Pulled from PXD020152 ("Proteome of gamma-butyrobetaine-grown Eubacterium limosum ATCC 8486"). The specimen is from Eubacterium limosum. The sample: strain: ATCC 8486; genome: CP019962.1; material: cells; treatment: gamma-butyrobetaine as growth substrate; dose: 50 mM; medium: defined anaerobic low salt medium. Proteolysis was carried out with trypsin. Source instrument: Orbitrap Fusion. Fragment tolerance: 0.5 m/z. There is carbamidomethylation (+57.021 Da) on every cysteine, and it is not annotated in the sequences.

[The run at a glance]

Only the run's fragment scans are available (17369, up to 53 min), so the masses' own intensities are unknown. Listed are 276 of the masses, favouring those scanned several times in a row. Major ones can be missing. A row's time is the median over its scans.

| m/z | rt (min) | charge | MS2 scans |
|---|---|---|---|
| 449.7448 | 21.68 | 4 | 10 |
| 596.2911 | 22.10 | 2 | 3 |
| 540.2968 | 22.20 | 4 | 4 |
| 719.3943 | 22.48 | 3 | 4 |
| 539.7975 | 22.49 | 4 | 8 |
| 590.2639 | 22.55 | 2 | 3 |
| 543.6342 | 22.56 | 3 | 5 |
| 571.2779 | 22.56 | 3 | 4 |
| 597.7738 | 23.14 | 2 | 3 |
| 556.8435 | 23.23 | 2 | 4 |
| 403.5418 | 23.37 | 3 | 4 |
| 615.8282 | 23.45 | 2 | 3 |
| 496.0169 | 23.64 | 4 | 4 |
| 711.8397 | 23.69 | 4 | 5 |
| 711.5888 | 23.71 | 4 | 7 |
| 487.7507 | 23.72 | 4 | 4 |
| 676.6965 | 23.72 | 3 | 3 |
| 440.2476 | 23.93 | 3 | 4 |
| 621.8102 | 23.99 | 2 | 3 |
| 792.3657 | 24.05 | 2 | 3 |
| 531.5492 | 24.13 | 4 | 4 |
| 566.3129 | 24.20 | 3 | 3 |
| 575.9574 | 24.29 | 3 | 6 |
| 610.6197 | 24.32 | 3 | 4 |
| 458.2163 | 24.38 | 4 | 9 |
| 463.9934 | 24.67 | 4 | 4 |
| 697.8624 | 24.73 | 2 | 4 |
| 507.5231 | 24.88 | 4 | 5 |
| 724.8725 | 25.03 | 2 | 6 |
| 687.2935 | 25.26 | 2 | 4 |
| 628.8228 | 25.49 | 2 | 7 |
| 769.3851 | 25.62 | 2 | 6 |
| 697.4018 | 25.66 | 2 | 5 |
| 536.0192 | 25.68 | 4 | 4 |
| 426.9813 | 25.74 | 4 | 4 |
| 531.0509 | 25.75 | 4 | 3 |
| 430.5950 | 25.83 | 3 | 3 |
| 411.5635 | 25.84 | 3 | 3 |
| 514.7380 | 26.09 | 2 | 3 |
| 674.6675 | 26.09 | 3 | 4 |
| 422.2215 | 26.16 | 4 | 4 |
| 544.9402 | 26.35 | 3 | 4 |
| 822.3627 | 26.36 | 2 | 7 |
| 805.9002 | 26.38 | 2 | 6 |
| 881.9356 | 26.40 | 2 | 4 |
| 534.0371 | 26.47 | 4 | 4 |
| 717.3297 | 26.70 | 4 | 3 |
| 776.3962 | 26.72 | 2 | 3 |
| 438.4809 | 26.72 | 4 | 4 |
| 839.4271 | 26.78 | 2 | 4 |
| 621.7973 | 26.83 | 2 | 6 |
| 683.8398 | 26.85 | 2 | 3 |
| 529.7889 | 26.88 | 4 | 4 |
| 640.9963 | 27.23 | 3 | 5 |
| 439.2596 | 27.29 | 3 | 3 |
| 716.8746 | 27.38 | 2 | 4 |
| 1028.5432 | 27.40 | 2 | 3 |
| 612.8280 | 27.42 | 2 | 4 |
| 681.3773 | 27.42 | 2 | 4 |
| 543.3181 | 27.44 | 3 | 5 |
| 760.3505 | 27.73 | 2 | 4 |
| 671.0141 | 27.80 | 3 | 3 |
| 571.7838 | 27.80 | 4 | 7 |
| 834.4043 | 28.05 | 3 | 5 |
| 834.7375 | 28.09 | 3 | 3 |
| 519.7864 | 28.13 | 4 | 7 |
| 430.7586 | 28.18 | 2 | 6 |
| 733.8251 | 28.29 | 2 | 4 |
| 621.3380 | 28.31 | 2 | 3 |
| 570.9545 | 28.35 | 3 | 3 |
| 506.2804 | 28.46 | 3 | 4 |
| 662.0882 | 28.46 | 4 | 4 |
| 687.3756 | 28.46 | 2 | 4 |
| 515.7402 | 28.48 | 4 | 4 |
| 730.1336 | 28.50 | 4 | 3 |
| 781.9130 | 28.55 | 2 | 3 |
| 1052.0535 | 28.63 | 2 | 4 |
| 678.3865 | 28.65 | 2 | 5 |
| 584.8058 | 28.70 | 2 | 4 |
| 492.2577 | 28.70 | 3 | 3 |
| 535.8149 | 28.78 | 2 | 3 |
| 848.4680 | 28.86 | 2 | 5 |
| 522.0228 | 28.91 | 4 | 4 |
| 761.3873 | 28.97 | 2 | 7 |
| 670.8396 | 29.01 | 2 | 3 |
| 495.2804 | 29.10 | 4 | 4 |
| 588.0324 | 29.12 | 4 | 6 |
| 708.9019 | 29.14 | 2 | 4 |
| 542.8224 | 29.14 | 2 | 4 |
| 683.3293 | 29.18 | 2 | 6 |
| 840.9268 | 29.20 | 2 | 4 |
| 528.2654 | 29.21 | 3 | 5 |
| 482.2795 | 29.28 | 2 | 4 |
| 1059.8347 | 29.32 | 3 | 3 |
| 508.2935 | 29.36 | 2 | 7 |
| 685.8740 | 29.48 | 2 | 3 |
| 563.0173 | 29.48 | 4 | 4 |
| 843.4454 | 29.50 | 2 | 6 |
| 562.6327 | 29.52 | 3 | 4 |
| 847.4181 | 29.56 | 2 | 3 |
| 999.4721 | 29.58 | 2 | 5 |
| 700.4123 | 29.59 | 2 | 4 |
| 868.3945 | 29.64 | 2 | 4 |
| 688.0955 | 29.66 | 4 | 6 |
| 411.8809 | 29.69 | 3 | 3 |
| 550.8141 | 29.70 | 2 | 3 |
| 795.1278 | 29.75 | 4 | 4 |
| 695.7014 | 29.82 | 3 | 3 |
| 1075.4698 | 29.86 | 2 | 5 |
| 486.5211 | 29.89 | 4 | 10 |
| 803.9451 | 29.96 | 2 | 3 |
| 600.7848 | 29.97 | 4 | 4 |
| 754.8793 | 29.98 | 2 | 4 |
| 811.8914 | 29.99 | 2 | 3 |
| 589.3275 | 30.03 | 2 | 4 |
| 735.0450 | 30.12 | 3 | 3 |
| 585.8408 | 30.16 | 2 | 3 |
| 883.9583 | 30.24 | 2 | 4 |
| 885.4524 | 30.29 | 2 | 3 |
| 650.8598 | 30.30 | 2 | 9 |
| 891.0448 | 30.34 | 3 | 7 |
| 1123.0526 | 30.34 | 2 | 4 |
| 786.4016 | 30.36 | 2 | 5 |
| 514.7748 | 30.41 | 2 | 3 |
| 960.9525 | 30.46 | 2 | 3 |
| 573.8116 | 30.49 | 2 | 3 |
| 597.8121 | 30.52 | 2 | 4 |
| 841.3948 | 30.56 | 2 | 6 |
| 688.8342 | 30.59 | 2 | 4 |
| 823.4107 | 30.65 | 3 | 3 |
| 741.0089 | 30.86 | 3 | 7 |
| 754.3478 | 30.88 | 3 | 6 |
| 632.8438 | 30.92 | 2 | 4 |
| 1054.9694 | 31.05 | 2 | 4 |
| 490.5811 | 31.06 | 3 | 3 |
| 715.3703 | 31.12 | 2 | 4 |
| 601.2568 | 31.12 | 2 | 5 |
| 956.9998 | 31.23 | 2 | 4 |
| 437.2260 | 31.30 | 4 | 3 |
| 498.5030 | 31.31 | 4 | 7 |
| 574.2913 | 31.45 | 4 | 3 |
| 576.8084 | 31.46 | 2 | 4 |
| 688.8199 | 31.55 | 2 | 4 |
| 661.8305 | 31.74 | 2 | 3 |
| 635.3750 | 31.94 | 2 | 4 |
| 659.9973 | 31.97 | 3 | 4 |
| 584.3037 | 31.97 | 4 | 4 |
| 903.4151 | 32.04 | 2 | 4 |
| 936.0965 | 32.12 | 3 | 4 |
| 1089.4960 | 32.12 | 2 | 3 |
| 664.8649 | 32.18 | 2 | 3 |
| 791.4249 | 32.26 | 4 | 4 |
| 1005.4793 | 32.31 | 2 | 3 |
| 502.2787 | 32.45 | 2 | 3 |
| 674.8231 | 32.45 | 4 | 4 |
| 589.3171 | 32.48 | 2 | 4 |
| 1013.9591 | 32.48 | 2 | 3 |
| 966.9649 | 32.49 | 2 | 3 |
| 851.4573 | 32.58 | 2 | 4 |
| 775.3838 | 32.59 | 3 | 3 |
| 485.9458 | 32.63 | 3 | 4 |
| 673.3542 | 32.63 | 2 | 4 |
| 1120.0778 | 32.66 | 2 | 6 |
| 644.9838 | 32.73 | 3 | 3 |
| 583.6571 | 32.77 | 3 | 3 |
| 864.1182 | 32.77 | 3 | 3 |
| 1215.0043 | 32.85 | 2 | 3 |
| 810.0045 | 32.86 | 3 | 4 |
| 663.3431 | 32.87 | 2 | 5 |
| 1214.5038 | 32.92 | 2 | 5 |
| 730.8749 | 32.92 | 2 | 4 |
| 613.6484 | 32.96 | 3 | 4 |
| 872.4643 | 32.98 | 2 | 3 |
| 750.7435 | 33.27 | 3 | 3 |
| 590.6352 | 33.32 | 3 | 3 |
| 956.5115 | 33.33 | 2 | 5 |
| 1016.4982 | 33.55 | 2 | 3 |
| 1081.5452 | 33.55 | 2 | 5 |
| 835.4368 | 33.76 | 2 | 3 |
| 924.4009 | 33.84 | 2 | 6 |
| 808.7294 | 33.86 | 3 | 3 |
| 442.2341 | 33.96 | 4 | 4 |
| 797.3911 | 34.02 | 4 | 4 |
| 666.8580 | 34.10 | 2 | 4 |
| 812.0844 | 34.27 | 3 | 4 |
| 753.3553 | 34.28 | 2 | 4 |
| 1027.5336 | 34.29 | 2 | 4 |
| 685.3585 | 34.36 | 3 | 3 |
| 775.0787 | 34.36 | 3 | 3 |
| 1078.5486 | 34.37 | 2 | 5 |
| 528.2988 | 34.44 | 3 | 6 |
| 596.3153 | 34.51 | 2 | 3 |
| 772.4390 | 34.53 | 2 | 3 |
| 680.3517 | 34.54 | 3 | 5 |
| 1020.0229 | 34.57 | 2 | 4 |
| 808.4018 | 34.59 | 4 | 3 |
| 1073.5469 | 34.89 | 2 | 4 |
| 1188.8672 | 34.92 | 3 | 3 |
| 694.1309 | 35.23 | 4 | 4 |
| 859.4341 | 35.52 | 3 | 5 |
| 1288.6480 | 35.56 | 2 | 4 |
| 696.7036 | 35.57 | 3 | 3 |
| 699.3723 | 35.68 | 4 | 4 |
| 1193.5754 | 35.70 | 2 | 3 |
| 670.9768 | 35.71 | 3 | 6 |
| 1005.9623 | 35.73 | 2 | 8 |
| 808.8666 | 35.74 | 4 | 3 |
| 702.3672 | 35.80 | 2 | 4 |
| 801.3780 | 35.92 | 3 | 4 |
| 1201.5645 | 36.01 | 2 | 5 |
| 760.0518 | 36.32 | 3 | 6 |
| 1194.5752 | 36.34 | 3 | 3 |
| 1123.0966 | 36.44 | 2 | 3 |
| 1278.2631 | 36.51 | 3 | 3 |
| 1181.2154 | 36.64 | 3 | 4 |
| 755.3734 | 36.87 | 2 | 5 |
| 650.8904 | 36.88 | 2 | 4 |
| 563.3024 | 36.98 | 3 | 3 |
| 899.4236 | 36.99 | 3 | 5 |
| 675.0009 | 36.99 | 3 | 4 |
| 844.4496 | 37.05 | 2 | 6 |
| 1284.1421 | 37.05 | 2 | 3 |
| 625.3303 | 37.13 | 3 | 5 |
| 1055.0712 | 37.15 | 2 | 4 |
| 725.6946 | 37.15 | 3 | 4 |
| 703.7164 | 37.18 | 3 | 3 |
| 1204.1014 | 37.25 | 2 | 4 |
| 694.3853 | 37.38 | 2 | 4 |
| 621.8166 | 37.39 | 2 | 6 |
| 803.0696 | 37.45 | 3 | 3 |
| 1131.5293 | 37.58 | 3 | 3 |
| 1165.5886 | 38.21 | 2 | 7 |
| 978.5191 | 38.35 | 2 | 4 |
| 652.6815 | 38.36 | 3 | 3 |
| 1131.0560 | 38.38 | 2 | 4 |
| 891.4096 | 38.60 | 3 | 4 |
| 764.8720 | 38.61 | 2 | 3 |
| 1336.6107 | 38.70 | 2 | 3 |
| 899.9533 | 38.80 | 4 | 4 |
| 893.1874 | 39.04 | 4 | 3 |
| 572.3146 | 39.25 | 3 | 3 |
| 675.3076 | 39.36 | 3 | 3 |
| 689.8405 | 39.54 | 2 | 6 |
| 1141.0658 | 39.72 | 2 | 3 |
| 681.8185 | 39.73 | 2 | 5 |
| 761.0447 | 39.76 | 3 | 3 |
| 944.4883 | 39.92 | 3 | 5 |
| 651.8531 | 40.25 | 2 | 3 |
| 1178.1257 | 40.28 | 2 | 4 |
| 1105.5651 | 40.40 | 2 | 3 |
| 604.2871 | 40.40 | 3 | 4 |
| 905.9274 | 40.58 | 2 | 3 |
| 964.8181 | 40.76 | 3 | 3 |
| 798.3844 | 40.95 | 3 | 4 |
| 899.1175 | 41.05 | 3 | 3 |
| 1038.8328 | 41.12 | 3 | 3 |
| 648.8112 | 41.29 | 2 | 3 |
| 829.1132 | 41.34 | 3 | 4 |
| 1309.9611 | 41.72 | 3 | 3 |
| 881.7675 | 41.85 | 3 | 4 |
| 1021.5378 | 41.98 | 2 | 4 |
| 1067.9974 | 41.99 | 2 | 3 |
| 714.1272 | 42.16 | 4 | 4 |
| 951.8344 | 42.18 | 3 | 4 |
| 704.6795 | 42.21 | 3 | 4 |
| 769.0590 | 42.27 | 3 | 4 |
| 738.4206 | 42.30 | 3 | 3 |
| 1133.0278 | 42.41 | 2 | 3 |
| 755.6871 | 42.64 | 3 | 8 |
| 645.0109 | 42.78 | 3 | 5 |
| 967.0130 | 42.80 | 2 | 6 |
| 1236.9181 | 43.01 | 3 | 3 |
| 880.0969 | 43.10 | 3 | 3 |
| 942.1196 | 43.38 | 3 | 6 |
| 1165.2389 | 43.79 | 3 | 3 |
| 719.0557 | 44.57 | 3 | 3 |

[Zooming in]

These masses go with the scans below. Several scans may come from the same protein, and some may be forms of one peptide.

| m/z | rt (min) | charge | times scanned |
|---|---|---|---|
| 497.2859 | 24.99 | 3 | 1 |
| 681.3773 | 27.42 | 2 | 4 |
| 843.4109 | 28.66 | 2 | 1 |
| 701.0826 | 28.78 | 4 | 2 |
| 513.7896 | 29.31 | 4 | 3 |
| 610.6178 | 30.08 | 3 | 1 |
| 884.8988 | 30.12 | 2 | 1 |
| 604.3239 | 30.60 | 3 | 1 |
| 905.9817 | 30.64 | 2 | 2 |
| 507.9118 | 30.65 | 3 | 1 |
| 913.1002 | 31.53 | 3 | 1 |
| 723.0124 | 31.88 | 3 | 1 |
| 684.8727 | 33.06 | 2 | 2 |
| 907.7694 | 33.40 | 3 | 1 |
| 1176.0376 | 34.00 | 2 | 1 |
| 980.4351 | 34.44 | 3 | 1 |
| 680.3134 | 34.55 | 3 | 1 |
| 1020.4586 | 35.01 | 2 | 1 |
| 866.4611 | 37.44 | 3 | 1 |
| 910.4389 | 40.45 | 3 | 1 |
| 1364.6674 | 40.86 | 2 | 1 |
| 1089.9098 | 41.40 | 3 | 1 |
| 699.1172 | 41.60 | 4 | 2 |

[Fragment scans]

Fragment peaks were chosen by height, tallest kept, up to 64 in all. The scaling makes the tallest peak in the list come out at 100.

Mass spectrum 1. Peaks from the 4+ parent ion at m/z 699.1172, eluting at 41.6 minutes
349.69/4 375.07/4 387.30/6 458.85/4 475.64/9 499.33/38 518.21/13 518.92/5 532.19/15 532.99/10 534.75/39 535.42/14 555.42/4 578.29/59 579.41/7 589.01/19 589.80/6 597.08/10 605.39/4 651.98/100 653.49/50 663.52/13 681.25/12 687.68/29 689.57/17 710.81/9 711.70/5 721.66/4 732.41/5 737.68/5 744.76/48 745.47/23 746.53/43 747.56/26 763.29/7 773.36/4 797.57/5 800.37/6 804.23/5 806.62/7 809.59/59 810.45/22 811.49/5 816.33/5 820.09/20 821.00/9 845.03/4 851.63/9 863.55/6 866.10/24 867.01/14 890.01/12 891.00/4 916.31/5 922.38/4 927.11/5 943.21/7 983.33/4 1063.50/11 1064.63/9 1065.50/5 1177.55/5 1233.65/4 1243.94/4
Marked peaks:
mz,ion
349.69,y7++
499.33,y10++ +GIE
534.75,y11++ +A
651.98,y13++ +FS
687.68,y14++ +A
744.76,y15++ +D
809.59,y16++ +E
866.10,y17++ +L
475.64,b8++
1063.50,b9 +I
532.19,b9++
589.01,b10++ +L
653.49,b11++ +E
710.81,b12++ +D
746.53,b13++ +A
820.09,b14++ +F
863.55,b15++ +S
890.01,b16-H2O++
1064.63,b9 iso1
Proposed peptide: LEVNHELDILEDAFSAGIEALKPGGR (fairly high)
Source protein: Ribosomal RNA small subunit methyltransferase H (rsmH, A0AAC9QXX8)

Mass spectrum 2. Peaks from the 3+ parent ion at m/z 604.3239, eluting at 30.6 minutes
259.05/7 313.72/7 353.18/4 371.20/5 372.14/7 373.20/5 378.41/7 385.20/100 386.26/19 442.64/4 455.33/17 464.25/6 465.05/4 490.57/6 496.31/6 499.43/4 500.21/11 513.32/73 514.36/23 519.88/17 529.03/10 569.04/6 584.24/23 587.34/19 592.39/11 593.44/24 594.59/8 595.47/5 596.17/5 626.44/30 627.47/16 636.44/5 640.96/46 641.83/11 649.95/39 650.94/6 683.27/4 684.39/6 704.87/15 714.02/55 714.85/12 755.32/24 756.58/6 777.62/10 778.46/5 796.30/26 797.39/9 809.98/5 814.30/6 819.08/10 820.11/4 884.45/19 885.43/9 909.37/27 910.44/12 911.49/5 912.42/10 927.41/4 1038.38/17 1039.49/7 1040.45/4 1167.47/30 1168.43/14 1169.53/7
Marked peaks:
mz,ion
385.20,y3 +PLR
513.32,y4 +Q
626.44,y5 +I
313.72,y5++
755.32,y6 +E
884.45,y7 +E
442.64,y7++
499.43,y8++ +L
777.62,y13++
814.30,b7
927.41,b8 +L
464.25,b8++
529.03,b9++ +E
593.44,b10++ +E
649.95,b11++ +I
714.02,b12++ +Q
819.08,b14++ +PL
496.31,y4-NH3
683.27,b6-H2O
455.33,b8-H2O++
519.88,b9-H2O++
584.24,b10-H2O++
640.96,b11-H2O++
704.87,b12-H2O++
809.98,b14-H2O++
386.26,y3 iso1
514.36,y4 iso1
627.47,y5 iso1
885.43,y7 iso1
Proposed peptide: EQGKEELLEEIQPLR (high)
Source protein: 5,10-methylenetetrahydrofolate reductase (B2M23_04860, A0AAC9QST4)

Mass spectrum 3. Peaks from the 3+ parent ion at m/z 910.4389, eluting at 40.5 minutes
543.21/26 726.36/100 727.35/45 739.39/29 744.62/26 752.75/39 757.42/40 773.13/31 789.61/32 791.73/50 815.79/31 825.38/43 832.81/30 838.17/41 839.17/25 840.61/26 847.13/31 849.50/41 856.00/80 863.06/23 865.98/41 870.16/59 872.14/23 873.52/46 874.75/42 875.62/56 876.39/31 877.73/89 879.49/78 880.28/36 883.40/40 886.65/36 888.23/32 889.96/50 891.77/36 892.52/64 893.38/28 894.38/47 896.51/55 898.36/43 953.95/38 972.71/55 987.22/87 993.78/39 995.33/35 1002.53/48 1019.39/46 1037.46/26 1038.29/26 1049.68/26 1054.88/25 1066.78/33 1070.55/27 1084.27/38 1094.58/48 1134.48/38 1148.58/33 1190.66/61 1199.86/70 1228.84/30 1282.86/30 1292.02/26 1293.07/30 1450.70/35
Marked peaks:
mz,ion
726.36,y6
825.38,y7 +V
995.33,y9 +GL
1066.78,y10 +A
791.73,y15++
856.00,y16++ +E
987.22,y18++ +YV
1037.46,y19++ +T
543.21,b5
757.42,b7 +LT
1019.39,b9 +YV
832.81,b15++
896.51,b17++ +AG
1002.53,b19++ +LV
1084.27,b20++ +Y
1292.02,b24++
739.39,b7-H2O
1148.58,b10 or b21++
727.35,y6 iso1
Proposed peptide: DVTQVLTYVEN[+0.9840]GEVDAGLVYETDAK (medium)
Source protein: Molybdate ABC transporter substrate-binding protein (modA, A0ABT5UMA7), if the peptide is right

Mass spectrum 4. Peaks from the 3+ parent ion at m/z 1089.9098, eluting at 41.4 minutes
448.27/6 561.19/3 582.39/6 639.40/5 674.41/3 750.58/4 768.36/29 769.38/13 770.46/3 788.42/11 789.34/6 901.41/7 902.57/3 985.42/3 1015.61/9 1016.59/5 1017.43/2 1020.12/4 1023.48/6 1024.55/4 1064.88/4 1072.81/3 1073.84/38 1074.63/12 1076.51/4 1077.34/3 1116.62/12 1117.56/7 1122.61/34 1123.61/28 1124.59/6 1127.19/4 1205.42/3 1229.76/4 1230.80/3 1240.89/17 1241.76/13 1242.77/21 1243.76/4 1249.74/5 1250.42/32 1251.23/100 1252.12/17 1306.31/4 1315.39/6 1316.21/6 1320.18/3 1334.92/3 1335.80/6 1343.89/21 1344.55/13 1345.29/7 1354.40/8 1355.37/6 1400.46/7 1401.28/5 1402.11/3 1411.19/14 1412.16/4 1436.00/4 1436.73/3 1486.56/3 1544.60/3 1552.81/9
Marked peaks:
mz,ion
448.27,y4
674.41,y6 +LL
788.42,y7 +N
1015.61,y9 +NL
1116.62,y10 +T
1229.76,y11 +L
1073.84,y20++
1250.42,y24++
1315.39,y25++ +E
1343.89,y26++ +G
582.39,b6
639.40,b7 +G
768.36,b8 +E
1023.48,b11 +PSA
1122.61,b12 +V
1020.12,b21++
1076.51,b22++ +L
1127.19,b23++ +T
1240.89,b25++ +NL
1354.40,b27++ +NL
1411.19,b28++ +L
1345.29,b27-H2O++
769.38,b8 iso1
789.34,y7 iso1
1016.59,y9 iso1
1024.55,b11 iso1
1117.56,y10 iso1
1123.61,b12 iso1
1230.80,y11 iso1
Proposed peptide: AVQVALGEPSAVPAGQYAEEALTNLNLLDSVK (high)
Source protein: Molybdate ABC transporter substrate-binding protein (modA, A0ABT5UMA7)

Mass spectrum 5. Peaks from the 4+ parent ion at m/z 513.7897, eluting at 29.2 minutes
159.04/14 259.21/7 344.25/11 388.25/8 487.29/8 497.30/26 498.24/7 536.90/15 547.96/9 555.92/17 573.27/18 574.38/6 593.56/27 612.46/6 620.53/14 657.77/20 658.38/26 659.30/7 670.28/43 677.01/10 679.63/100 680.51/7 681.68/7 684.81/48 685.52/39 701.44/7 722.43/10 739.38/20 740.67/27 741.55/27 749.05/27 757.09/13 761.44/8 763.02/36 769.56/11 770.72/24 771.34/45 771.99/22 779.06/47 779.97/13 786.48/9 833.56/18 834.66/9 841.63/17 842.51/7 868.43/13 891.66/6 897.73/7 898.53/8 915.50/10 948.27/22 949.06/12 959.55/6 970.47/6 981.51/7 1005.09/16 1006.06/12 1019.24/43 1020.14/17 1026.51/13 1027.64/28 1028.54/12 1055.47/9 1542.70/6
Marked peaks:
mz,ion
555.92,y9++
620.53,y10++ +E
684.81,y11++ +E
749.05,y12++ +K
841.63,y14++ +QG
970.47,y16++ +KE
1055.47,b9
770.72,b13++
761.44,b13-H2O++
Proposed peptide: LKEQGKEELLEEIQPLR (fairly high)
Source protein: 5,10-methylenetetrahydrofolate reductase (B2M23_04860, A0AAC9QST4)

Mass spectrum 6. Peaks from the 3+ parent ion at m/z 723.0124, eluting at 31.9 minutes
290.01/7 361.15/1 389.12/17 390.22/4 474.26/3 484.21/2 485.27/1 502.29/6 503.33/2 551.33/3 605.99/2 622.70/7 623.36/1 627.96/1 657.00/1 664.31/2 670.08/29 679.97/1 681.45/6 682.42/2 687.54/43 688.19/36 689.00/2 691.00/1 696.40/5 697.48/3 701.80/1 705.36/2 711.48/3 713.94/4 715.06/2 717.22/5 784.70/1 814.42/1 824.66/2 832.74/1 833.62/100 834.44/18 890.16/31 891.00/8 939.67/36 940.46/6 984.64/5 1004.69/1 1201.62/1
Marked peaks:
mz,ion
551.33,y4
833.62,y13++
890.16,y14++ +I
939.67,y15++ +V
670.08,y16+++ +E
290.01,b2 +CE
389.12,b3 +V
502.29,b4 +I
687.54,b11++
711.48,y11-H2O++
474.26,a4
717.22,parent-H2O+++
390.22,b3 iso1
503.33,b4 iso1
Proposed peptide: CEVIPENDCAWIEIYKK (fairly high)
Source protein: 5,10-methylenetetrahydrofolate reductase (B2M23_04860, A0AAC9QST4)

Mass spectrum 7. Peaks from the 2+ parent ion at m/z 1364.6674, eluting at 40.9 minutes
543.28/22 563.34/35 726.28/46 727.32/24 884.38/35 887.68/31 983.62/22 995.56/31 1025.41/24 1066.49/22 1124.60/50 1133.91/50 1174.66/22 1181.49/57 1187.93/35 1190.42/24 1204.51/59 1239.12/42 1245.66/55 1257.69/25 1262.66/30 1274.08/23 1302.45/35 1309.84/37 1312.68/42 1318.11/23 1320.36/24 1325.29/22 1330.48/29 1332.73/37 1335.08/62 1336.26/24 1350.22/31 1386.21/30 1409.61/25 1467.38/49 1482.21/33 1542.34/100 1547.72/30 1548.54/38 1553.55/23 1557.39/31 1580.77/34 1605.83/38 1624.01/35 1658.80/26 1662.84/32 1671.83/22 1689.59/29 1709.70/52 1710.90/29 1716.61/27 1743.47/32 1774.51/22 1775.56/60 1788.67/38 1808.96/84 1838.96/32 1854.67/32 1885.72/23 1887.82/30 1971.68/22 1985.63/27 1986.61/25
Marked peaks:
mz,ion
563.34,y5
726.28,y6 +Y
995.56,y9 +GLV
1066.49,y10 +A
1181.49,y11 +D
1409.61,y13 +EV
1580.77,y15 +NG
1709.70,y16 +E
1808.96,y17 +V
1971.68,y18 +Y
1257.69,y23++
543.28,b5
1262.66,b11
1547.72,b14 +GEV
1662.84,b15 +D
1245.66,b11-NH3
1885.72,b18-H2O
727.32,y6 iso1
Proposed peptide: DVTQVLTYVENGEVDAGLVYETDAK (high)
Source protein: Molybdate ABC transporter substrate-binding protein (modA, A0ABT5UMA7)

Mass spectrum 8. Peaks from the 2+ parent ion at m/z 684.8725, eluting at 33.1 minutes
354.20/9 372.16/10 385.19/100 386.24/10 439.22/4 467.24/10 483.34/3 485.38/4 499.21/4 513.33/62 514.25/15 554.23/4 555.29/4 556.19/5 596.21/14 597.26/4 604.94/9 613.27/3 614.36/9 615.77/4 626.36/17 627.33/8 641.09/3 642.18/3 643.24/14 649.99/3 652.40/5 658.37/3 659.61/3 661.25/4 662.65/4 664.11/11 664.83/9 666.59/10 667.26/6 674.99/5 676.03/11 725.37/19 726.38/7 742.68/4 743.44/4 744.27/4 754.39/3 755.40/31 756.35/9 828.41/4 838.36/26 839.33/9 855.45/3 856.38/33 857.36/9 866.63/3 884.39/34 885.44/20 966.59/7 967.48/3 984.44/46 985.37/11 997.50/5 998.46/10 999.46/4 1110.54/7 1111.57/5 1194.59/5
Against scan 2, the neutral mass is about 442.22 Da lighter. The peaks in common include that scan's y3, y4, y5, y6, y7 and y8++. Shifted by that mass: that scan's b7 to 372.16 (b3 here).
Marked peaks:
mz,ion
385.19,y3 +PLR
513.33,y4 +Q
626.36,y5 +I
755.40,y6 +E
884.39,y7 +E
997.50,y8 +L
499.21,y8++
1110.54,y9 +L
372.16,b3 +EEL
614.36,b5 +LE
743.44,b6 +E
856.38,b7 +I
984.44,b8 +Q
1194.59,b10 +PL
354.20,b3-H2O
467.24,b4-H2O
596.21,b5-H2O
725.37,b6-H2O
838.36,b7-H2O
828.41,a7
676.03,parent-H2O++
386.24,y3 iso1
514.25,y4 iso1
597.26,b5-H2O iso1
627.33,y5 iso1
726.38,b6-H2O iso1
756.35,y6 iso1
839.33,b7-H2O iso1
857.36,b7 iso1
885.44,y7 iso1
985.37,b8 iso1
1111.57,y9 iso1
Proposed peptide: EELLEEIQPLR (high)
Source protein: 5,10-methylenetetrahydrofolate reductase (B2M23_04860, A0AAC9QST4)

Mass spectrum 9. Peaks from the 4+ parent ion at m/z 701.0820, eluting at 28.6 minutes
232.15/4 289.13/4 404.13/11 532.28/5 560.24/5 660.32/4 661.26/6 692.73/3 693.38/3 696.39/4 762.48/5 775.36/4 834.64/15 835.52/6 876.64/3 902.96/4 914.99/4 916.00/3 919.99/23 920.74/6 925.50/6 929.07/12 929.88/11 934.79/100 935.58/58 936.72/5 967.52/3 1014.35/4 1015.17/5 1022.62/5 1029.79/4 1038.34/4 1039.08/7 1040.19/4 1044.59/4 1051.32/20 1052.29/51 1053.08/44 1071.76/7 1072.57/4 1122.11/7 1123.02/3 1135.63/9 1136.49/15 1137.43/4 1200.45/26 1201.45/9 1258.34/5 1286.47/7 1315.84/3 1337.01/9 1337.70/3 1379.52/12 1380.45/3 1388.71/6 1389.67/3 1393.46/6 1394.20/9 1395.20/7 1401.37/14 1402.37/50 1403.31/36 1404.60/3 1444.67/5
Marked peaks: no ion series assigned
Proposed peptide: not identified

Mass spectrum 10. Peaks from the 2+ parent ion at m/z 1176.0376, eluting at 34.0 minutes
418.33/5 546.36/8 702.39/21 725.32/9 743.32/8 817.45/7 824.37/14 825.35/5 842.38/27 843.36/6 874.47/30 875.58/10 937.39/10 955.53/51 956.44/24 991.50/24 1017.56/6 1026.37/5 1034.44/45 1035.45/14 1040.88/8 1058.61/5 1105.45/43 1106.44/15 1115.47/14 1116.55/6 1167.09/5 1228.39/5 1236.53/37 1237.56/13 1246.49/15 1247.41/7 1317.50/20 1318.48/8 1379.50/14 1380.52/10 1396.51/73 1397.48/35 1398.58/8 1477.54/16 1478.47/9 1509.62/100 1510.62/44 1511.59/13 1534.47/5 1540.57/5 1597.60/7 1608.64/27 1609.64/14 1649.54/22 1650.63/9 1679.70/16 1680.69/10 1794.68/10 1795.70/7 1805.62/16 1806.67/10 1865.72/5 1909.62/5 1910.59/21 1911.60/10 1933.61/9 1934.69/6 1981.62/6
Marked peaks:
mz,ion
418.33,y4
546.36,y5 +Q
702.39,y7 +GV
817.45,y8 +D
874.47,y9 +G
1034.44,y10 +C
1105.45,y11 +A
1236.53,y12 +M
1396.51,y13 +C
1509.62,y14 +L
1608.64,y15 +V
1679.70,y16 +A
1794.68,y17 +D
1865.72,y18 +A
1026.37,y20++ +GE
743.32,b8
842.38,b9 +V
955.53,b10 +L
1115.47,b11 +C
1246.49,b12 +M
1317.50,b13 +A
1477.54,b14 +C
1534.47,b15 +G
1649.54,b16 +D
1805.62,b18 +GV
1933.61,b19 +Q
1379.50,y13-NH3
725.32,b8-H2O
824.37,b9-H2O
937.39,b10-H2O
1228.39,b12-H2O
1167.09,parent-H2O++
843.36,b9 iso1
875.58,y9 iso1
956.44,b10 iso1
1035.45,y10 iso1
1106.44,y11 iso1
1116.55,b11 iso1
1237.56,y12 iso1
1247.41,b12 iso1
1318.48,b13 iso1
1380.52,y13-NH3 iso1
1397.48,y13 iso1
1478.47,b14 iso1
1510.62,y14 iso1
1609.64,y15 iso1
1650.63,b16 iso1
1680.69,y16 iso1
1795.70,y17 iso1
1806.67,b18 iso1
1934.69,b19 iso1
Proposed peptide: GELGEADAVLCMACGDGVQTVAK (high)
Source protein: 5,10-methylenetetrahydrofolate reductase (B2M23_04860, A0AAC9QST4)

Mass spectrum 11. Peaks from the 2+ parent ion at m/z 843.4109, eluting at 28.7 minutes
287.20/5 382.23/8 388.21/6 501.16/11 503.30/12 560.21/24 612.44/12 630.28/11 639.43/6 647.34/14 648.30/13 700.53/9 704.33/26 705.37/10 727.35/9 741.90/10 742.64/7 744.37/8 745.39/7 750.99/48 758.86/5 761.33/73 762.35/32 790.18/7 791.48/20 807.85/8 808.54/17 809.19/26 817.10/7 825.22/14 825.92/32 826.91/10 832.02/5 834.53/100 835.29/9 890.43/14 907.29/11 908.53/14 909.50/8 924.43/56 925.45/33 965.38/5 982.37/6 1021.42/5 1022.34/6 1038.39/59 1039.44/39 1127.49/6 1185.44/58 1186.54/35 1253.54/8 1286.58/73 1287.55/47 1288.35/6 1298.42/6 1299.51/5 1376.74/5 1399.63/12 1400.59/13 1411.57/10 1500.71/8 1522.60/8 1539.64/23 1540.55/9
Marked peaks:
mz,ion
388.21,y3 +LQK
503.30,y4 +D
560.21,y5 +G
647.34,y6 +S
704.33,y7 +G
761.33,y8 +G
924.43,y9 +Y
1038.39,y10 +N
1185.44,y11 +F
1286.58,y12 +T
1399.63,y13 +L
700.53,y13++
1500.71,y14 +T
750.99,y14++
287.20,b3 +GQT
501.16,b5 +LT
648.30,b6 +F
982.37,b9 +NYG
1298.42,b13
1411.57,b14 +L
1539.64,b15 +Q
741.90,y14-H2O++
382.23,b4-H2O
965.38,b9-NH3
1022.34,b10-NH3
1522.60,b15-NH3
630.28,b6-H2O or y6-NH3
744.37,b7-H2O or y8-NH3
907.29,y9-NH3 or b8-H2O
834.53,parent-H2O++
705.37,y7 iso1
1186.54,y11 iso1
1287.55,y12 iso1
1299.51,b13 iso1
1400.59,y13 iso1
1540.55,b15 iso1
Proposed peptide: GQTLTFNYGGSGDLQK (high)
Source protein: Molybdate ABC transporter substrate-binding protein (modA, A0ABT5UMA7)

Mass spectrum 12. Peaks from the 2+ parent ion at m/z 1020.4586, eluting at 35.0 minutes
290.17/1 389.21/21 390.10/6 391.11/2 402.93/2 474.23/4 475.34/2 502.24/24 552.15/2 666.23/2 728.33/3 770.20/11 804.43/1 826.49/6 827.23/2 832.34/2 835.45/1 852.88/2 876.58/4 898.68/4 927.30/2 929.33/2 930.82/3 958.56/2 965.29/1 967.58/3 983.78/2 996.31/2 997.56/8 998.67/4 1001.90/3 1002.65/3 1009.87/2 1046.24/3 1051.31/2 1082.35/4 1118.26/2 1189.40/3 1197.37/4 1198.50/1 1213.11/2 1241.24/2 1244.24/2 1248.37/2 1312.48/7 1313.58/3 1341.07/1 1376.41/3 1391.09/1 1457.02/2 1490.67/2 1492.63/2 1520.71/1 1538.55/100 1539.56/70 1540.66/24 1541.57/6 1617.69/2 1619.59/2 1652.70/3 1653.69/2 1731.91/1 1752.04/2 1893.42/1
Against scan 6, this peptide measures about 127.11 Da lighter. Shared peaks include that scan's b3 and b4. Shifted by that mass, divided by the ion's charge: that scan's y13++ to 770.20 (y12++ here).
Marked peaks:
mz,ion
552.15,y4
1082.35,y8
1197.37,y9 +D
1312.48,y10 +N[+0.9840]
1538.55,y12 +PE
770.20,y12++
389.21,b3 +CEV
502.24,b4 +I
728.33,b6 +PE
1189.40,b10
474.23,a4
390.10,b3 iso1
1198.50,y9 iso1
1313.58,y10 iso1
1539.56,y12 iso1
Proposed peptide: CEVIPEN[+0.9840]DCAWIEIYK (fairly high)
Source protein: 5,10-methylenetetrahydrofolate reductase (B2M23_04860, A0AAC9QST4)

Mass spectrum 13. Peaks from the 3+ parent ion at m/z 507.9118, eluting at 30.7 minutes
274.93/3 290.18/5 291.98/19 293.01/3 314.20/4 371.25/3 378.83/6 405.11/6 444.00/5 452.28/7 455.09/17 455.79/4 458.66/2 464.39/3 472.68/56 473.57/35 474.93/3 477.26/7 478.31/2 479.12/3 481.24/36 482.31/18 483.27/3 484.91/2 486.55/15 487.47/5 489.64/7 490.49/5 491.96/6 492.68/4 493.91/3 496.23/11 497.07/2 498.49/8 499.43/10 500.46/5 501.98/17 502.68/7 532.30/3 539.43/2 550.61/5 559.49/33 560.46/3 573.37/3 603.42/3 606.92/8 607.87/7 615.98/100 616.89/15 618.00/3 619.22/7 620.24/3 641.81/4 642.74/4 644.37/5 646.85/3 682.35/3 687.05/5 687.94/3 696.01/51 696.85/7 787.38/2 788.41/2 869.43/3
Marked peaks:
mz,ion
290.18,y2 +DR
532.30,y4 +LE
559.49,y9++
615.98,y10++ +I
696.01,y11++ +C
291.98,b2 +MC
405.11,b3 +I
486.55,b8-H2O++
501.98,parent-H2O+++
Proposed peptide: MCIITFHSLEDR (high)
Source protein: Ribosomal RNA small subunit methyltransferase H (rsmH, A0AAC9QXX8)

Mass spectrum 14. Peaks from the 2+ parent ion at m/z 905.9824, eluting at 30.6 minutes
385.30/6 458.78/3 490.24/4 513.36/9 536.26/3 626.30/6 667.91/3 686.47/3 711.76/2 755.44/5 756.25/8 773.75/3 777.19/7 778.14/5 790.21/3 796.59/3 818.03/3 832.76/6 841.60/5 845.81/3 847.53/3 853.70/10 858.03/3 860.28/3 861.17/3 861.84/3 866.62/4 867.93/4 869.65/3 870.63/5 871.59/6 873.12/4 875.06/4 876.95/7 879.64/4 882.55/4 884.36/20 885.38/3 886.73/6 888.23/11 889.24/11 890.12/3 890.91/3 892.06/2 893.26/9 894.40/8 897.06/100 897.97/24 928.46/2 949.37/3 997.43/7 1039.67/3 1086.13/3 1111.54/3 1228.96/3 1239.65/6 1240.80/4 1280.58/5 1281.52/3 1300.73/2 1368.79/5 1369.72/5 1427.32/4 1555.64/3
The same neutral mass as scan 2, in a different charge state and at about the same time. The peaks in common include that scan's y3, y4, y5, y6 and y7.
Marked peaks:
mz,ion
385.30,y3 +PLR
513.36,y4 +Q
626.30,y5 +I
755.44,y6 +E
884.36,y7 +E
997.43,y8 +L
1239.65,y10 +EL
1368.79,y11 +E
841.60,y14++ +QGK
1280.58,b11-H2O
897.06,parent-H2O++
885.38,y7 iso1
1240.80,y10 iso1
1369.72,y11 iso1
Proposed peptide: EQGKEELLEEIQPLR (high)
Source protein: 5,10-methylenetetrahydrofolate reductase (B2M23_04860, A0AAC9QST4)

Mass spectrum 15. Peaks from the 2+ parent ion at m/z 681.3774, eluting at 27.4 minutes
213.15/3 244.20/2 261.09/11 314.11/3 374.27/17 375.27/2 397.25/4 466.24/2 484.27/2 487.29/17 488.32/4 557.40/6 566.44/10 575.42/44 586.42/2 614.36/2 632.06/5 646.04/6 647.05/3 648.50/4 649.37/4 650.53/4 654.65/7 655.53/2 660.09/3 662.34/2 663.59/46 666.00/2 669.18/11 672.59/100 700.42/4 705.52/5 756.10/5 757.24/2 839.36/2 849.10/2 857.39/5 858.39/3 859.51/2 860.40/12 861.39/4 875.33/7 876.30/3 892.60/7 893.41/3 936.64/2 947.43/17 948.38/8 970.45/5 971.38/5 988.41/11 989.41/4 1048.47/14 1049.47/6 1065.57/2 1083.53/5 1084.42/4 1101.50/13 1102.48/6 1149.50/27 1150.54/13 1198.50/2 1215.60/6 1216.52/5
Marked peaks:
mz,ion
261.09,y2 +NK
374.27,y3 +L
487.29,y4 +L
586.42,y5 +V
700.42,y6 +N
860.40,y7 +C
947.43,y8 +S
1048.47,y9 +T
1149.50,y10 +T
575.42,y10++
213.15,b2 +VL
314.11,b3 +T
662.34,b6 +TSC
875.33,b8 +NV
988.41,b9 +L
1101.50,b10 +L
1215.60,b11 +N
566.44,y10-H2O++
397.25,b4-H2O
484.27,b5-H2O
857.39,b8-H2O
970.45,b9-H2O
1083.53,b10-H2O
1198.50,b11-NH3
672.59,parent-H2O++
375.27,y3 iso1
488.32,y4 iso1
861.39,y7 iso1
876.30,b8 iso1
948.38,y8 iso1
989.41,b9 iso1
1049.47,y9 iso1
1102.48,b10 iso1
1150.54,y10 iso1
1216.52,b11 iso1
Proposed peptide: VLTTSCNVLLNK (high)
Source protein: 5,10-methylenetetrahydrofolate reductase (B2M23_04860, A0AAC9QST4)

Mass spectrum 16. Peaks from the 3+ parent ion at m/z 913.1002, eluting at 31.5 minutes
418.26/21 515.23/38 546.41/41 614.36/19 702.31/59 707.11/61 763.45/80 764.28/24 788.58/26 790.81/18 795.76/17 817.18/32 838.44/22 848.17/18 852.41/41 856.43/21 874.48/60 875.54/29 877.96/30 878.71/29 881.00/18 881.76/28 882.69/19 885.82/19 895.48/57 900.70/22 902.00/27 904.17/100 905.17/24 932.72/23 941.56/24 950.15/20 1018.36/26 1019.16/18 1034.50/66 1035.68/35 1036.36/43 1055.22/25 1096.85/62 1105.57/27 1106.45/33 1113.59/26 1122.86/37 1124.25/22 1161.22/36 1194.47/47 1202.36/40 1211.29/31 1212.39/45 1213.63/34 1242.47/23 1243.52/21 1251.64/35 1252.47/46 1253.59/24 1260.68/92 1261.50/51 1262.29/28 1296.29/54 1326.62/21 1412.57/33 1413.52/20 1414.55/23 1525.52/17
Compared with scan 10, this peptide measures about 386.22 Da heavier. Shared peaks include scan 10's y4, y5, y7, y9, y10 and y11.
Marked peaks:
mz,ion
418.26,y4
546.41,y5 +Q
702.31,y7 +GV
874.48,y9 +GD
1034.50,y10 +C
1105.57,y11 +A
1252.47,y12 +M[+15.9949]
1412.57,y13 +C
707.11,y13++
1525.52,y14 +L
763.45,y14++
848.17,y16++ +AV
941.56,y18++ +AD
856.43,b8
1113.59,b11 +ADA
1212.39,b12 +V
852.41,b16++
1018.36,b19++ +CGD
1096.85,b21++ +GV
1211.29,b23++ +QT
1260.68,b24++ +V
1296.29,b25++ +A
838.44,b8-H2O
817.18,b15++ or y8
932.72,b17++ or y18-H2O++
875.54,y9 iso1
1035.68,y10 iso1
1253.59,y12 iso1
1413.52,y13 iso1
Proposed peptide: EIKGELGEADAVLCM[+15.9949]ACGDGVQTVAK (high)
Source protein: 5,10-methylenetetrahydrofolate reductase (B2M23_04860, A0AAC9QST4)

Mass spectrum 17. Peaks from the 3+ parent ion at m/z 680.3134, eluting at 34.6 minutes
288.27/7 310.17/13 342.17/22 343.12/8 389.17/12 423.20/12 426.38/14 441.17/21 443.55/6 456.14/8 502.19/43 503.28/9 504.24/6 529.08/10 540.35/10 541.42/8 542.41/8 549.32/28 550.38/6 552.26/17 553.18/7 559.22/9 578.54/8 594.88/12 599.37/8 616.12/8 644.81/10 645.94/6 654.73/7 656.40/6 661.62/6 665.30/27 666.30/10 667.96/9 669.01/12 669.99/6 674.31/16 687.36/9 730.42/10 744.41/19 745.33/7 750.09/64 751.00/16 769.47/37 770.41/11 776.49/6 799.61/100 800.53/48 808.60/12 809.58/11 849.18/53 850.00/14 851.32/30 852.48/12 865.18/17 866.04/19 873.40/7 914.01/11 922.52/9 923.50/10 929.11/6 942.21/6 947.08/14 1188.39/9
Relative to scan 12, this peptide measures about 0.98 Da lighter. Shared peaks include scan 12's b3, b4 and y4.
Marked peaks:
mz,ion
310.17,y2 +YK
423.20,y3 +I
552.26,y4 +E
665.30,y5 +I
851.32,y6 +W
426.38,y6++
922.52,y7 +A
656.40,y10++ +NDC
769.47,y12++ +PE
389.17,b3 +CEV
502.19,b4 +I
559.22,b9++
1188.39,b10 +A
594.88,b10++
744.41,b12++ +WI
947.08,b15++ +EIY
799.61,b13-H2O++
674.31,parent-H2O+++
503.28,b4 iso1
553.18,y4 iso1
666.30,y5 iso1
852.48,y6 iso1
Proposed peptide: CEVIPENDCAWIEIYK (high)
Source protein: 5,10-methylenetetrahydrofolate reductase (B2M23_04860, A0AAC9QST4)

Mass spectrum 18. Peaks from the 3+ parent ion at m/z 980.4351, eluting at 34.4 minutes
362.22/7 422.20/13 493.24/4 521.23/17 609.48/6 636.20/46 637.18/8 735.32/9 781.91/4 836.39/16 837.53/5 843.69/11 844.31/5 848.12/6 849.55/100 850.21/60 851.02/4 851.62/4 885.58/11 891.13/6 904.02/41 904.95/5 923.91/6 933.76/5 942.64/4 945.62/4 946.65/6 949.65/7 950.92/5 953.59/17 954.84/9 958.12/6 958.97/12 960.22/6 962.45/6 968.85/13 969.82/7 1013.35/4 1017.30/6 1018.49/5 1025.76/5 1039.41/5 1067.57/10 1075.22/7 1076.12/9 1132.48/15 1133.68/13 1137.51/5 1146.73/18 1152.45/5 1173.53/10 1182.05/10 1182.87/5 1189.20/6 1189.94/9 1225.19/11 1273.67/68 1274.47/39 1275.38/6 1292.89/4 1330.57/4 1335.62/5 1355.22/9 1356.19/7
Marked peaks:
mz,ion
422.20,y6++
1013.35,y8 +GI
885.58,y15++
958.97,y16++ +F
1075.22,y18++ +TM
1132.48,y19++ +D
1189.94,y20++ +N
1225.19,y21++ +A
1273.67,y22++ +P
849.55,y22+++
1355.22,y23++ +Y
904.02,y23+++
1152.45,b10-H2O
954.84,b17-H2O++
Proposed peptide: ETYPANDTMFVGETVRN[+0.9840]GIFEEMCK (medium)
Source protein: 5,10-methylenetetrahydrofolate reductase (B2M23_04860, A0AAC9QST4), if the peptide is right

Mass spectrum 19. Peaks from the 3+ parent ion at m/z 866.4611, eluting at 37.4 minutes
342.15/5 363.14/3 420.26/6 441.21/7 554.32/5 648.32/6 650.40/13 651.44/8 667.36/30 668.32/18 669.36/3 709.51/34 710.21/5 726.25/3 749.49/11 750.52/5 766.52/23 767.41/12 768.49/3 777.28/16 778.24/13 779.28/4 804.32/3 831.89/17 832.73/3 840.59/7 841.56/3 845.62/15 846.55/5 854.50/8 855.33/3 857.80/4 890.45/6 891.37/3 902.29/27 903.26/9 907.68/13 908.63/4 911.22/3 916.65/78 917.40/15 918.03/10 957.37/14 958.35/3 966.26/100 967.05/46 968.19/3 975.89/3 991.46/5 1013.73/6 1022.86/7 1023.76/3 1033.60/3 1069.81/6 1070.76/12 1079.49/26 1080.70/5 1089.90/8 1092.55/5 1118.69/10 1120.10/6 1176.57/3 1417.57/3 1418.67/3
Marked peaks:
mz,ion
363.14,y3 +TDK
420.26,y4 +G
648.32,y6 +DL
777.28,y7 +E
890.45,y8 +I
1092.55,y10 +TT
916.65,y17++
966.26,y18++ +V
1079.49,y20++ +LI
342.15,b3 +NNL
441.21,b4 +V
554.32,b5 +L
667.36,b6 +I
766.52,b7 +V
854.50,b16++
911.22,b17++ +I
1089.90,b20++ +EDL
709.51,y13-H2O++
907.68,y17-H2O++
650.40,b6-NH3
749.49,b7-NH3
902.29,b17-H2O++
845.62,b16-H2O++ or b8-H2O
750.52,b7-NH3 iso1
767.41,b7 iso1
891.37,y8 iso1
Proposed peptide: NNLVLIVPQGNTEITTIEDLGTDK (high)
Source protein: Molybdate ABC transporter substrate-binding protein (modA, A0ABT5UMA7)

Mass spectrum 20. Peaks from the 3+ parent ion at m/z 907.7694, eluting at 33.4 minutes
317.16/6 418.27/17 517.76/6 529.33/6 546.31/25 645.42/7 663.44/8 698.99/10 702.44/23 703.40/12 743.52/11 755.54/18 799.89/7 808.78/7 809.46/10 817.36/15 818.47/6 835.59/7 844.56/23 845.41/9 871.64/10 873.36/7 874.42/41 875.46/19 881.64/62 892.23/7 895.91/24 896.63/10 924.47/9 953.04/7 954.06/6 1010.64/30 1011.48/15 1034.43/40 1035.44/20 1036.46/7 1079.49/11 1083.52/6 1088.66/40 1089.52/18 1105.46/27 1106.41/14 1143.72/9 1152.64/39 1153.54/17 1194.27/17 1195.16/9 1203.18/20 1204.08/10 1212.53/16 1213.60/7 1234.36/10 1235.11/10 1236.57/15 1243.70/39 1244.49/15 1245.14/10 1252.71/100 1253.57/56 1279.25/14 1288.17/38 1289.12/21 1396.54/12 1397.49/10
Compared with scan 16, this peptide measures about 15.99 Da lighter. Recurring here: that scan's b12, y4, y5, y7, y9, y10 and y11. Moved by the same mass, divided by the ion's charge: scan 16's b16++ to 844.56, b19++ to 1010.64, b21++ to 1088.66, b23++ to 1203.18, b24++ to 1252.71.
Marked peaks:
mz,ion
317.16,y3 +VAK
418.27,y4 +T
546.31,y5 +Q
645.42,y6 +V
702.44,y7 +G
817.36,y8 +D
874.42,y9 +G
1034.43,y10 +C
517.76,y10++
1105.46,y11 +A
1236.57,y12 +M
1396.54,y13 +C
698.99,y13++
755.54,y14++ +L
1212.53,b12
663.44,b13++ +L
743.52,b14++ +C
808.78,b15++ +M
844.56,b16++ +A
953.04,b18++ +CG
1010.64,b19++ +D
1088.66,b21++ +GV
1152.64,b22++ +Q
1203.18,b23++ +T
1252.71,b24++ +V
1288.17,b25++ +A
799.89,b15-H2O++
835.59,b16-H2O++
1079.49,b21-H2O++
1143.72,b22-H2O++
1243.70,b24-H2O++
1279.25,b25-H2O++
924.47,b17++ or y18-H2O++
703.40,y7 iso1
818.47,y8 iso1
875.46,y9 iso1
1035.44,y10 iso1
1106.41,y11 iso1
1213.60,b12 iso1
1397.49,y13 iso1
Proposed peptide: EIKGELGEADAVLCMACGDGVQTVAK (high)
Source protein: 5,10-methylenetetrahydrofolate reductase (B2M23_04860, A0AAC9QST4)

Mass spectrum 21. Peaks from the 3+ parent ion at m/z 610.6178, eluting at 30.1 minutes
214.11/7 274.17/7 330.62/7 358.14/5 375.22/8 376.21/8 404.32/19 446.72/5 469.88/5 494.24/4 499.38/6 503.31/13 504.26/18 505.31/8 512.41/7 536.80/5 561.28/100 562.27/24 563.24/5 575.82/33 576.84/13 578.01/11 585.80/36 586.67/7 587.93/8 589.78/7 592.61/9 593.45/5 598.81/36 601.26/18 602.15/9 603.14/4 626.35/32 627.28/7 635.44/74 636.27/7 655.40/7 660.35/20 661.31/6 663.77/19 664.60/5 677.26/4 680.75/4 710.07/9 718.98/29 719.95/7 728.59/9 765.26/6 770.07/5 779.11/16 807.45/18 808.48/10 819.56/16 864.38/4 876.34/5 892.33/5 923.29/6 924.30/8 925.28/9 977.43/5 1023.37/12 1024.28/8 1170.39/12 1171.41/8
Marked peaks:
mz,ion
274.17,y2 +VR
375.22,y3 +T
504.26,y4 +E
561.28,y5 +G
660.35,y6 +V
807.45,y7 +F
404.32,y7++
469.88,y8++ +M
718.98,y13++
892.33,b8
446.72,b8++
1023.37,b9 +M
1170.39,b10 +F
585.80,b10++
635.44,b11++ +V
663.77,b12++ +G
728.59,b13++ +E
779.11,b14++ +T
710.07,y13-H2O++
376.21,b3-H2O
503.31,b9-H2O++
819.56,b15-H2O++
505.31,y4 iso1
808.48,y7 iso1
1024.28,b9 iso1
1171.41,b10 iso1
Proposed peptide: ETYPANDTMFVGETVR (high)
Source protein: 5,10-methylenetetrahydrofolate reductase (B2M23_04860, A0AAC9QST4)

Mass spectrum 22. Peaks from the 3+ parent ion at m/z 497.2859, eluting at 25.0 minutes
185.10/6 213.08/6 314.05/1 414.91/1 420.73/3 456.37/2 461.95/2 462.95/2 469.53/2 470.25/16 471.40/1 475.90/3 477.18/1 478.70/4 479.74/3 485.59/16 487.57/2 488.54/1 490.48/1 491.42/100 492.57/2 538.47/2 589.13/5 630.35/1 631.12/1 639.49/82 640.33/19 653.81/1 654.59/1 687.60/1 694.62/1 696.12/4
Marked peaks:
mz,ion
589.13,y10++
639.49,y11++ +T
696.12,y12++ +L
213.08,b2 +VL
185.10,a2
491.42,parent-H2O+++
Proposed peptide: VLTTSCNVLLNKK (fairly high)
Source protein: 5,10-methylenetetrahydrofolate reductase (B2M23_04860, A0AAC9QST4)

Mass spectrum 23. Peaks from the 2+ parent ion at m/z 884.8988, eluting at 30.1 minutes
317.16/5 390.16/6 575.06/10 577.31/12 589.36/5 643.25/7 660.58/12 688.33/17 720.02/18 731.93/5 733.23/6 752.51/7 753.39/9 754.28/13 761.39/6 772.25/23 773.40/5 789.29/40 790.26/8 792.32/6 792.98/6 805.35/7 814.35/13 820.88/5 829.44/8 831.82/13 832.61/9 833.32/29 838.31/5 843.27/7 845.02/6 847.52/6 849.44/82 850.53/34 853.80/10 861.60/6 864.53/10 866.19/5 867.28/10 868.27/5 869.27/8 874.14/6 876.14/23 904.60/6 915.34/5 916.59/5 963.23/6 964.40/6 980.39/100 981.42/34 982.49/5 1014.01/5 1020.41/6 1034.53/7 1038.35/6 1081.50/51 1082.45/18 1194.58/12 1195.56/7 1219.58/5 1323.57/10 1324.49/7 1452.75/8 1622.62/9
Marked peaks:
mz,ion
589.36,y5
752.51,y6 +Y
980.39,y8 +PM
1081.50,y9 +T
1194.58,y10 +L
1323.57,y11 +E
1452.75,y12 +E
792.32,y13++ +M
317.16,b3 +NAM
575.06,b5 +EE
688.33,b6 +L
789.29,b7 +T
1622.62,b14
772.25,b7-NH3
869.27,b8-NH3
761.39,a7
876.14,parent-H2O++
773.40,b7-NH3 iso1
790.26,b7 iso1
981.42,y8 iso1
1082.45,y9 iso1
1195.56,y10 iso1
1324.49,y11 iso1
Proposed peptide: NAMEELTPMYQEANK (high)
Source protein: Molybdate ABC transporter substrate-binding protein (modA, A0ABT5UMA7)

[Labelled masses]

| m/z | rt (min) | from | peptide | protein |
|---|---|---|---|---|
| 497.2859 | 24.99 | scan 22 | VLTTSCNVLLNKK | 5,10-methylenetetrahydrofolate reductase (A0AAC9QST4) |
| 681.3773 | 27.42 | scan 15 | VLTTSCNVLLNK | 5,10-methylenetetrahydrofolate reductase (A0AAC9QST4) |
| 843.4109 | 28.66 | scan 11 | GQTLTFNYGGSGDLQK | modA |
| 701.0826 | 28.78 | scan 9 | unassigned | - |
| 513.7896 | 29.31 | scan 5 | LKEQGKEELLEEIQPLR | 5,10-methylenetetrahydrofolate reductase (A0AAC9QST4) |
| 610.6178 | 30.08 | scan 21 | ETYPANDTMFVGETVR | 5,10-methylenetetrahydrofolate reductase (A0AAC9QST4) |
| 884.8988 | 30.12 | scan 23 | NAMEELTPMYQEANK | modA |
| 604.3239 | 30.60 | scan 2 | EQGKEELLEEIQPLR | 5,10-methylenetetrahydrofolate reductase (A0AAC9QST4) |
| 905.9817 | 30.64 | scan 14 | EQGKEELLEEIQPLR | 5,10-methylenetetrahydrofolate reductase (A0AAC9QST4) |
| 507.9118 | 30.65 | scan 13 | MCIITFHSLEDR | rsmH |
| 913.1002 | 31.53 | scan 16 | EIKGELGEADAVLCM[+15.9949]ACGDGVQTVAK | 5,10-methylenetetrahydrofolate reductase (A0AAC9QST4) |
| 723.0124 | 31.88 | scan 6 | CEVIPENDCAWIEIYKK | 5,10-methylenetetrahydrofolate reductase (A0AAC9QST4) |
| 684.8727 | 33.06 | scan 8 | EELLEEIQPLR | 5,10-methylenetetrahydrofolate reductase (A0AAC9QST4) |
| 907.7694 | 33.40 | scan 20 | EIKGELGEADAVLCMACGDGVQTVAK | 5,10-methylenetetrahydrofolate reductase (A0AAC9QST4) |
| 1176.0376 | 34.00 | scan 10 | GELGEADAVLCMACGDGVQTVAK | 5,10-methylenetetrahydrofolate reductase (A0AAC9QST4) |
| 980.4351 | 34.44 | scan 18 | ETYPANDTMFVGETVRN[+0.9840]GIFEEMCK (uncertain) | 5,10-methylenetetrahydrofolate reductase (A0AAC9QST4), if the peptide is right |
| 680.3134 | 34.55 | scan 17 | CEVIPENDCAWIEIYK | 5,10-methylenetetrahydrofolate reductase (A0AAC9QST4) |
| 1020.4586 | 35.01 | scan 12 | CEVIPEN[+0.9840]DCAWIEIYK | 5,10-methylenetetrahydrofolate reductase (A0AAC9QST4) |
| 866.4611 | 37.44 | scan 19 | NNLVLIVPQGNTEITTIEDLGTDK | modA |
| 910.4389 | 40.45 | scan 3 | DVTQVLTYVEN[+0.9840]GEVDAGLVYETDAK (uncertain) | modA, if the peptide is right |
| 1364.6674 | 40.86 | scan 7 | DVTQVLTYVENGEVDAGLVYETDAK | modA |
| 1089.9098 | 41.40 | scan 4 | AVQVALGEPSAVPAGQYAEEALTNLNLLDSVK | modA |
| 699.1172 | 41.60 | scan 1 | LEVNHELDILEDAFSAGIEALKPGGR | rsmH |

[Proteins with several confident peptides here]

- Scans 1 and 13: 2 peptides of Ribosomal RNA small subunit methyltransferase H (rsmH, A0AAC9QXX8). These scans cover residues 212-249 of its 311 residues.
- Scans 2, 5, 6, 8, 10, 12, 14, 15, 16, 17, 20, 21 and 22: 10 peptides of 5,10-methylenetetrahydrofolate reductase (B2M23_04860, A0AAC9QST4). These scans cover residues 61-73, 77-102, 107-122 and 167-200 of its 221 residues. Scan 18 may belong here too.
- Scans 4, 7, 11, 19 and 23: 5 peptides of Molybdate ABC transporter substrate-binding protein (modA, A0ABT5UMA7). These scans cover residues 50-80, 119-174 and 182-206 of its 266 residues. Scan 3 may belong here too.